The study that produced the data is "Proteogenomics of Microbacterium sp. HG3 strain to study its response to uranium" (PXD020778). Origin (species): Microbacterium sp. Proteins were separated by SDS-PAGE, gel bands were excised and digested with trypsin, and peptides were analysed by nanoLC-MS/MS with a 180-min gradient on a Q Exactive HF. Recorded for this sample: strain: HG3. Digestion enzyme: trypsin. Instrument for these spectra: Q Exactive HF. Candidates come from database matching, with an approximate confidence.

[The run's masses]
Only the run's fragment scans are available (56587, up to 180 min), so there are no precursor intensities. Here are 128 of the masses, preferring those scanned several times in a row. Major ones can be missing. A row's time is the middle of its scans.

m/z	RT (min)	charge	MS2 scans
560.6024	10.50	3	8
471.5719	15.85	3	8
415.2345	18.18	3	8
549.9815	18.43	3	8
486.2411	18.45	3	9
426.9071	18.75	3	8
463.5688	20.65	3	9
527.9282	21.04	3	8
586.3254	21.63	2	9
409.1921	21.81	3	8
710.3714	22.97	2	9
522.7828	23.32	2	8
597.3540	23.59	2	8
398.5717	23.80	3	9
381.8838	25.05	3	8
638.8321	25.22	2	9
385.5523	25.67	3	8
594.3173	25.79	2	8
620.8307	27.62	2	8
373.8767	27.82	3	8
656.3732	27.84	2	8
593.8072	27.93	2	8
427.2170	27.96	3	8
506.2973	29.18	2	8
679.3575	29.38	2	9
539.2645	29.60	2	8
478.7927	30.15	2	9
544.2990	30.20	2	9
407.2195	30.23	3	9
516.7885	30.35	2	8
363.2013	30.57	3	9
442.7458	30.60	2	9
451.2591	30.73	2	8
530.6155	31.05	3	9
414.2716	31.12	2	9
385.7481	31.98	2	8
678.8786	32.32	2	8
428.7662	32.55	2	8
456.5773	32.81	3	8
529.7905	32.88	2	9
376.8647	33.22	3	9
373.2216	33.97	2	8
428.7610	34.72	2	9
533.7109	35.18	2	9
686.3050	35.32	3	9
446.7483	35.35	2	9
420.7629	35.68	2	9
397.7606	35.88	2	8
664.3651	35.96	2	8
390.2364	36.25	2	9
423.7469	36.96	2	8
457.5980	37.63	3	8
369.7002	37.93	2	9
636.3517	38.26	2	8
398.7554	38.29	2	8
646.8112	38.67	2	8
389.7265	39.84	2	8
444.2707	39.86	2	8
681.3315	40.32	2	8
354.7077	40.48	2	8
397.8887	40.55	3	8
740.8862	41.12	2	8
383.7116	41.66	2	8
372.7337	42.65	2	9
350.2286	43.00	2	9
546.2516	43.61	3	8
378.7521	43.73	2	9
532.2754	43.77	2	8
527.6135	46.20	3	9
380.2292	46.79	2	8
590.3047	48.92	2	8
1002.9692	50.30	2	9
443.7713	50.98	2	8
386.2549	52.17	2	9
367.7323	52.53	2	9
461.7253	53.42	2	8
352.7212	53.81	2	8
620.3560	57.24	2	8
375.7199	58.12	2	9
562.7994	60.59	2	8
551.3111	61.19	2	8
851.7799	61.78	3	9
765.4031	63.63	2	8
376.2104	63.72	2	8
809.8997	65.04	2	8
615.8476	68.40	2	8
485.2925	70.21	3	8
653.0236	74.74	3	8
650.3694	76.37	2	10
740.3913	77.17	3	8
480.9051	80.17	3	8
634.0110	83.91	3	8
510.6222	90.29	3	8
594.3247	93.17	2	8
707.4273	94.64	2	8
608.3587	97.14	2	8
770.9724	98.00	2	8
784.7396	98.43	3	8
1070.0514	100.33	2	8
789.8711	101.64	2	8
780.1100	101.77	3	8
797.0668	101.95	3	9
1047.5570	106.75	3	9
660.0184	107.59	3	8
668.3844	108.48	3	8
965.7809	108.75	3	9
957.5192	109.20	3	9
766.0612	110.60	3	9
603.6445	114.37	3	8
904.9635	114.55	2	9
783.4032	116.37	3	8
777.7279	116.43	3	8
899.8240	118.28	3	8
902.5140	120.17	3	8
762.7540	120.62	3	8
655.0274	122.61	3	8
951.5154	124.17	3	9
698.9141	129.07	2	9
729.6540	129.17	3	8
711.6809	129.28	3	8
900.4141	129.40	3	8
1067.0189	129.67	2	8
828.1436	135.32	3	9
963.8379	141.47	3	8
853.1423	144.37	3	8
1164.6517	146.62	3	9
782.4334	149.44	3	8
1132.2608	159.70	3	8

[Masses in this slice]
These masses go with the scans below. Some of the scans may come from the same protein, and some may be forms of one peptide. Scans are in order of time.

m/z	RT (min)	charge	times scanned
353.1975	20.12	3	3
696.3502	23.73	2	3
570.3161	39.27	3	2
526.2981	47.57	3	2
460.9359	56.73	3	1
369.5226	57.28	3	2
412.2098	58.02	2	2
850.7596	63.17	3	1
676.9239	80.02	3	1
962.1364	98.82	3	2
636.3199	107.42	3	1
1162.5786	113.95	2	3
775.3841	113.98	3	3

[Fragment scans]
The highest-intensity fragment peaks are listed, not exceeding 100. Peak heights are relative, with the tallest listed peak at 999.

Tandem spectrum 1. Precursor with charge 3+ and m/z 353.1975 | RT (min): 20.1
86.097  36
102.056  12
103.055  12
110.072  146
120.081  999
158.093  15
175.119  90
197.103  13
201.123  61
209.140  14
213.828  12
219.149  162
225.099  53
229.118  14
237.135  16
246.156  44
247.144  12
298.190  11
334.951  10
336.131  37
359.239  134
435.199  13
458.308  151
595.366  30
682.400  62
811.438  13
Match: FVESHVLAR (prob. 90%)
Ion assignments:
y1: 175.119
y2: 246.156
y3: 359.239
y4: 458.308
y5: 595.366
y5^2+: 298.190
y6: 682.400
y7: 811.438
b2: 247.144
y1-17: 158.093
a2: 219.149
SH-28 internal: 197.103
VE-28 internal: 201.123
HV-28 internal: 209.140
SH internal: 225.099
VE internal: 229.118
HV internal: 237.135
immonium L/I: 86.097
immonium E: 102.056
immonium H: 110.072
immonium F: 120.081

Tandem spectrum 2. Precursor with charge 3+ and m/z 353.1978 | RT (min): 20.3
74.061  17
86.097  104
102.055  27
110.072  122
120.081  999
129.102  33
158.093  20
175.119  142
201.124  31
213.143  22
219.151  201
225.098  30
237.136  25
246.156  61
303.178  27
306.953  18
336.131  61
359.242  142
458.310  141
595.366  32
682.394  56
The same precursor as scan 1 and at about the same time. The peaks in common include scan 1's y1, y2, y3, y4, y5 and y6.
Match: FVESHVLAR (prob. 90%)
Ion assignments:
y1: 175.119
y2: 246.156
y3: 359.242
y4: 458.310
y5: 595.366
y6: 682.394
y1-17: 158.093
a2: 219.151
SH internal: 225.098
HV internal: 237.136
immonium L/I: 86.097
immonium E: 102.055
immonium H: 110.072
immonium F: 120.081

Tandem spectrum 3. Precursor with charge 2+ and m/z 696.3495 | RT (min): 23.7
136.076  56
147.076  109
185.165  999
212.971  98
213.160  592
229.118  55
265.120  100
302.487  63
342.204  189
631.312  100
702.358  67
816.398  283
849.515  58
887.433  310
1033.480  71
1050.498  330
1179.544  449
Match: IVEYANANRVDQ (prob. 99%)
Ion assignments:
y1: 147.076
y5: 631.312
y6: 702.358
y7: 816.398
y8: 887.433
y9: 1050.498
y10: 1179.544
b2: 213.160
b3: 342.204
y9-17: 1033.480
a2: 185.165
VE internal: 229.118
immonium Y: 136.076

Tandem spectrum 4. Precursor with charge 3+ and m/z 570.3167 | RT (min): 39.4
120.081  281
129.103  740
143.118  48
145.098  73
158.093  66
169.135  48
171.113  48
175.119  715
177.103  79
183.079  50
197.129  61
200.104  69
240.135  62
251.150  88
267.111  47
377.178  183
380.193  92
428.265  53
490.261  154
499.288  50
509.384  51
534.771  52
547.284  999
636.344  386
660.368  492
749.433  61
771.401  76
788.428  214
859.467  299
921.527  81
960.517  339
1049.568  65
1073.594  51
Match: KQLEHLTAQLGLSDR (prob. 99%)
Ion assignments:
y1: 175.119
y3: 377.178
y4: 490.261
y5: 547.284
y6: 660.368
y7: 788.428
y8: 859.467
y9: 960.517
y10: 1073.594
b4: 499.288
b5: 636.344
b6: 749.433
b8: 921.527
b9: 1049.568
y1-17: 158.093
y7-17: 771.401
b2-17: 240.135
b2-18^2+: 120.081
LG-28 internal: 143.118
LG internal: 171.113
AQ internal: 200.104
HL internal: 251.150
EH internal: 267.111
LEH internal: 380.193

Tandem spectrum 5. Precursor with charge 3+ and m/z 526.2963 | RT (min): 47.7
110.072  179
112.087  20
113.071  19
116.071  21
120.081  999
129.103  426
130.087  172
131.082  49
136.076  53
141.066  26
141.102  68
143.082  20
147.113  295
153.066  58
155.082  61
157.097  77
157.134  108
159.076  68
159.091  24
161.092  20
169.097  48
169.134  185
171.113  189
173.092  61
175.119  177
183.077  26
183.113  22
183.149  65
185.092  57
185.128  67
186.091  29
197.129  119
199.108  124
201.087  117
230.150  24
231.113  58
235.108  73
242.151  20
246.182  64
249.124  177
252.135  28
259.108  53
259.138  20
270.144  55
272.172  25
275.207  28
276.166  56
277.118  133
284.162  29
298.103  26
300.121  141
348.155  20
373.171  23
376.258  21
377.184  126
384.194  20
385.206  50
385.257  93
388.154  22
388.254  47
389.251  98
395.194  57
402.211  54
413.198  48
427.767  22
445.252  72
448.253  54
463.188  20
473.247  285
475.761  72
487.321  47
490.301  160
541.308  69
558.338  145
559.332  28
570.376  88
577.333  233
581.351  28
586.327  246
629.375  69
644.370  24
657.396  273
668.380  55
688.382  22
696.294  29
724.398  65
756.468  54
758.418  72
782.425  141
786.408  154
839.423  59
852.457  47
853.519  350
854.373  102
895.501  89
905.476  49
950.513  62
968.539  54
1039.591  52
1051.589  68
Match: IPSDIGVGDHVVAAVK (prob. 90%)
Ion assignments:
y1: 147.113
y2: 246.182
y4: 388.254
y5: 487.321
y9: 895.501
y9^2+: 448.253
y11: 1051.589
b4: 413.198
y1-18: 129.103
y1-17: 130.087
b4-18: 395.194
a2: 183.149
a4: 385.206
immonium H: 110.072
Probable second peptide in the scan: GTAGHDSIDFSTLTR, 3+, precursor 526.59. Ions: b2 159.076, y1 175.119, y2 276.166, y3 389.251, y4 490.301, y5 577.333, y6 724.398, y7 839.423

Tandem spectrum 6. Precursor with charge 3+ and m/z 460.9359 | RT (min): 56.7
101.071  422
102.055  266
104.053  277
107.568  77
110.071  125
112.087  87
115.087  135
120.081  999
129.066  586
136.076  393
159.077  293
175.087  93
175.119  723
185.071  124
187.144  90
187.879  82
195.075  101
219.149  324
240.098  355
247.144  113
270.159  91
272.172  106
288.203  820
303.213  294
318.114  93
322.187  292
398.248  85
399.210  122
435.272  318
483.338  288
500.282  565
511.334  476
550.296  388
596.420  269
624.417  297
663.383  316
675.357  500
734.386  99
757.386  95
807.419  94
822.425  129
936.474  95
Match: RLGALLAADPDLR (prob. 99%)
Ion assignments:
y1: 175.119
y2: 288.203
y4: 500.282
y7: 757.386
b4: 398.248
b5: 511.334
b6: 624.417
a5: 483.338
a6: 596.420
immonium R-17: 112.087

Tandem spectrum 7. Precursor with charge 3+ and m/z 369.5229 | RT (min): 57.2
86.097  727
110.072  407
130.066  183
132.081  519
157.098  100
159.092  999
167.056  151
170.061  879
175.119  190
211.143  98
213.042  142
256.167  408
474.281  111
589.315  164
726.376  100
Match: WPPHDWLR (prob. 99%)
Ion assignments:
y1: 175.119
y3: 474.281
y4: 589.315
y5: 726.376
immonium L/I: 86.097
immonium H: 110.072
immonium W: 159.092

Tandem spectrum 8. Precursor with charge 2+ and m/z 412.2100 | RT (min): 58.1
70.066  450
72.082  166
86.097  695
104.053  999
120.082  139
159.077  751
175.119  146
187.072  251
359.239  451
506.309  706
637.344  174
Match: DAMFALR (prob. 99%)
Ion assignments:
y1: 175.119
y3: 359.239
y4: 506.309
y5: 637.344
b2: 187.072
a2: 159.077
immonium L/I: 86.097
immonium M: 104.053
immonium F: 120.082

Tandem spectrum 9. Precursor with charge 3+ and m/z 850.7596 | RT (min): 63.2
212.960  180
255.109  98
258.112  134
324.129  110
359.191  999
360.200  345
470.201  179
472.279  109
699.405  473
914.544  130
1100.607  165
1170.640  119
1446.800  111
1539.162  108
Match: GGTGSGAGEETAKGFAADATIGVALPDK at M+2 (prob. 60%)
Ion assignments:
y3: 359.191
y4: 472.279
y7: 699.405
y12: 1170.640
b4-18: 255.109
b7-18: 470.201

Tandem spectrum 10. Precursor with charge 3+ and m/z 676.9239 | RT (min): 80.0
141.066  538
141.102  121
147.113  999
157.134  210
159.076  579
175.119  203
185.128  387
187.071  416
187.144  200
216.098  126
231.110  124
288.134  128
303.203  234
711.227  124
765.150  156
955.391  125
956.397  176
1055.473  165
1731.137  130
Match: unknown

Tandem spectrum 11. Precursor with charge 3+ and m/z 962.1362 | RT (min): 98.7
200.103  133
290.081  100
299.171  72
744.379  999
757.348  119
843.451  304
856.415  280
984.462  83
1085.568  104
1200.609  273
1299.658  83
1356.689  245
Match: GDRDELAVQAAC(cam)ELGVDEIVPWQASR (prob. 90%)
Ion assignments:
y6: 744.379
y7: 843.451
y9: 1085.568
y10: 1200.609
y11: 1299.658
y12: 1356.689
b7: 757.348
b8: 856.415
b9: 984.462
QA internal: 200.103
C(cam)E internal: 290.081
AVQ internal: 299.171

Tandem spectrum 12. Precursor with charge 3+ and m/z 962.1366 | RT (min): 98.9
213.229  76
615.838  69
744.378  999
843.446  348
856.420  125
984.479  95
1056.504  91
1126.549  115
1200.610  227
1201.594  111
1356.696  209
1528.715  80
Same precursor as scan 11 and at about the same time. Recurring here: that scan's b8, b9, y6, y7, y10 and y12.
Match: GDRDELAVQAAC(cam)ELGVDEIVPWQASR (prob. 90%)
Ion assignments:
y6: 744.378
y7: 843.446
y10: 1200.610
y12: 1356.696
b8: 856.420
b9: 984.479
b11: 1126.549
b14: 1528.715

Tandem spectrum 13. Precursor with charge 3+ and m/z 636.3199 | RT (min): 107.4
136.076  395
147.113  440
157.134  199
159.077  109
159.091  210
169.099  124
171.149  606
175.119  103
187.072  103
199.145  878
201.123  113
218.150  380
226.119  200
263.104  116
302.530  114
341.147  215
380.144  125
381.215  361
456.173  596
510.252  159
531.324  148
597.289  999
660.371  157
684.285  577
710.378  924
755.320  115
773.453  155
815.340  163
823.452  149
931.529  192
Match: VVMPQDDLDAIISEYAK (prob. 99%)
Ion assignments:
y1: 147.113
y2: 218.150
y3: 381.215
y4: 510.252
y5: 597.289
y6: 710.378
y7: 823.452
b2: 199.145
y2-17: 201.123
a2: 171.149
DA-28 internal: 159.077
DA internal: 187.072
PQ internal: 226.119
PQD internal: 341.147
SEY internal: 380.144
PQDD internal: 456.173
PQDDLD internal: 684.285
immonium Y: 136.076

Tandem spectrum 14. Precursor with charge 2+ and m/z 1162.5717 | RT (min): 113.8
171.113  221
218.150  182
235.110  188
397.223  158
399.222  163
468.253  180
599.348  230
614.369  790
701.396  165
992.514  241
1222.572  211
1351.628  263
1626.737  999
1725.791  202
Match: AVLDSLVFQEDDGSFSPWLAK (prob. 99%)
Ion assignments:
y2: 218.150
y5: 614.369
y6: 701.396
y9: 992.514
y11: 1222.572
y12: 1351.628
y14: 1626.737
y15: 1725.791
b2: 171.113
b4: 399.222
b6: 599.348
b5-18: 468.253
PWL internal: 397.223

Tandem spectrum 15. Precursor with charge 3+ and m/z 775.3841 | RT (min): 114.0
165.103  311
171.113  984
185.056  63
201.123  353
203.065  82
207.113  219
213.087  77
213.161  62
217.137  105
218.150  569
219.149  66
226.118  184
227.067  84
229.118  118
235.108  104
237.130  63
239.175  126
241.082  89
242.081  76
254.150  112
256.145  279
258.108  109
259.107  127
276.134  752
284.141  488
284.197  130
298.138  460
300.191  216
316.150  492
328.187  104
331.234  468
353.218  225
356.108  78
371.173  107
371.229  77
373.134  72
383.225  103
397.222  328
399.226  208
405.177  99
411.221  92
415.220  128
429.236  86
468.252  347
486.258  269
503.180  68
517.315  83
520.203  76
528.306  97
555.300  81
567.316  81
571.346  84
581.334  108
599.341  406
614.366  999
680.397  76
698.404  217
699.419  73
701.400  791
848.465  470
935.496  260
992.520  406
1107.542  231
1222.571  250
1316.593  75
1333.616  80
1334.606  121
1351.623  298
Same neutral mass as scan 14, at another charge and at about the same time. Shared peaks include that scan's b4, b6, y2, y5, y6, y9, y11 and y12.
Match: AVLDSLVFQEDDGSFSPWLAK (prob. 99%)
Ion assignments:
y2: 218.150
y3: 331.234
y4: 517.315
y5: 614.366
y6: 701.400
y7: 848.465
y8: 935.496
y8^2+: 468.252
y9: 992.520
y10: 1107.542
y11: 1222.571
y12: 1351.623
b2: 171.113
b3: 284.197
b4: 399.226
b5: 486.258
b6: 599.341
b7: 698.404
y2-17: 201.123
y12-18: 1333.616
y12-17: 1334.606
b6-18: 581.334
b7-18: 680.397
a4: 371.229
a6: 571.346
DS-18 internal: 185.056
DS internal: 203.065
SF-28 internal: 207.113
VL internal: 213.161
LD internal: 229.118
SF internal: 235.108
PW-28 internal: 256.145
QE internal: 258.108
FQ internal: 276.134
PW internal: 284.141
LDS-18 internal: 298.138
SLV internal: 300.191
LDS internal: 316.150
VLD internal: 328.187
SPW internal: 371.173
QED internal: 373.134
PWL internal: 397.222
FQE internal: 405.177
VLDS internal: 415.220
LDSL internal: 429.236
FQED internal: 520.203

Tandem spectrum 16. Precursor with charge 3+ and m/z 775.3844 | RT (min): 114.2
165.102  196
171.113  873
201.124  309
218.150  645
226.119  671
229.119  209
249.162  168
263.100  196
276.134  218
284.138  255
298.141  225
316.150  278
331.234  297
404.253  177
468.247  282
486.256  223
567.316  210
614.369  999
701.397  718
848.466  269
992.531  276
Same precursor as scan 15 and at about the same time. The peaks in common include scan 15's b2, b5, y2, y3, y5, y6, y7 and y9.
Match: AVLDSLVFQEDDGSFSPWLAK (prob. 90%)
Ion assignments:
y2: 218.150
y3: 331.234
y5: 614.369
y6: 701.397
y7: 848.466
y9: 992.531
b2: 171.113
b5: 486.256
y2-17: 201.124
LD internal: 229.119
FQ internal: 276.134
PW internal: 284.138
LDS-18 internal: 298.141
LDS internal: 316.150

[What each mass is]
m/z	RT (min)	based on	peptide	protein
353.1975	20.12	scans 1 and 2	FVESHVLAR	-
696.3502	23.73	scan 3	IVEYANANRVDQ	-
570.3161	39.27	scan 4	KQLEHLTAQLGLSDR	-
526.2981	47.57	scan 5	IPSDIGVGDHVVAAVK	-
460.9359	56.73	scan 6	RLGALLAADPDLR	-
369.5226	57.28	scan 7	WPPHDWLR	-
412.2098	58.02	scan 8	DAMFALR	-
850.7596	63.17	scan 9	GGTGSGAGEETAKGFAADATIGVALPDK at M+2 (uncertain)	-
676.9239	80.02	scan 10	not assigned	-
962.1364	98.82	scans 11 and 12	GDRDELAVQAAC(cam)ELGVDEIVPWQASR	Ribosomal RNA small subunit methyltransferase E (A0AAD3X559)
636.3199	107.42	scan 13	VVMPQDDLDAIISEYAK	-
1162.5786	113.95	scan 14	AVLDSLVFQEDDGSFSPWLAK	-
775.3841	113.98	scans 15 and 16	AVLDSLVFQEDDGSFSPWLAK	-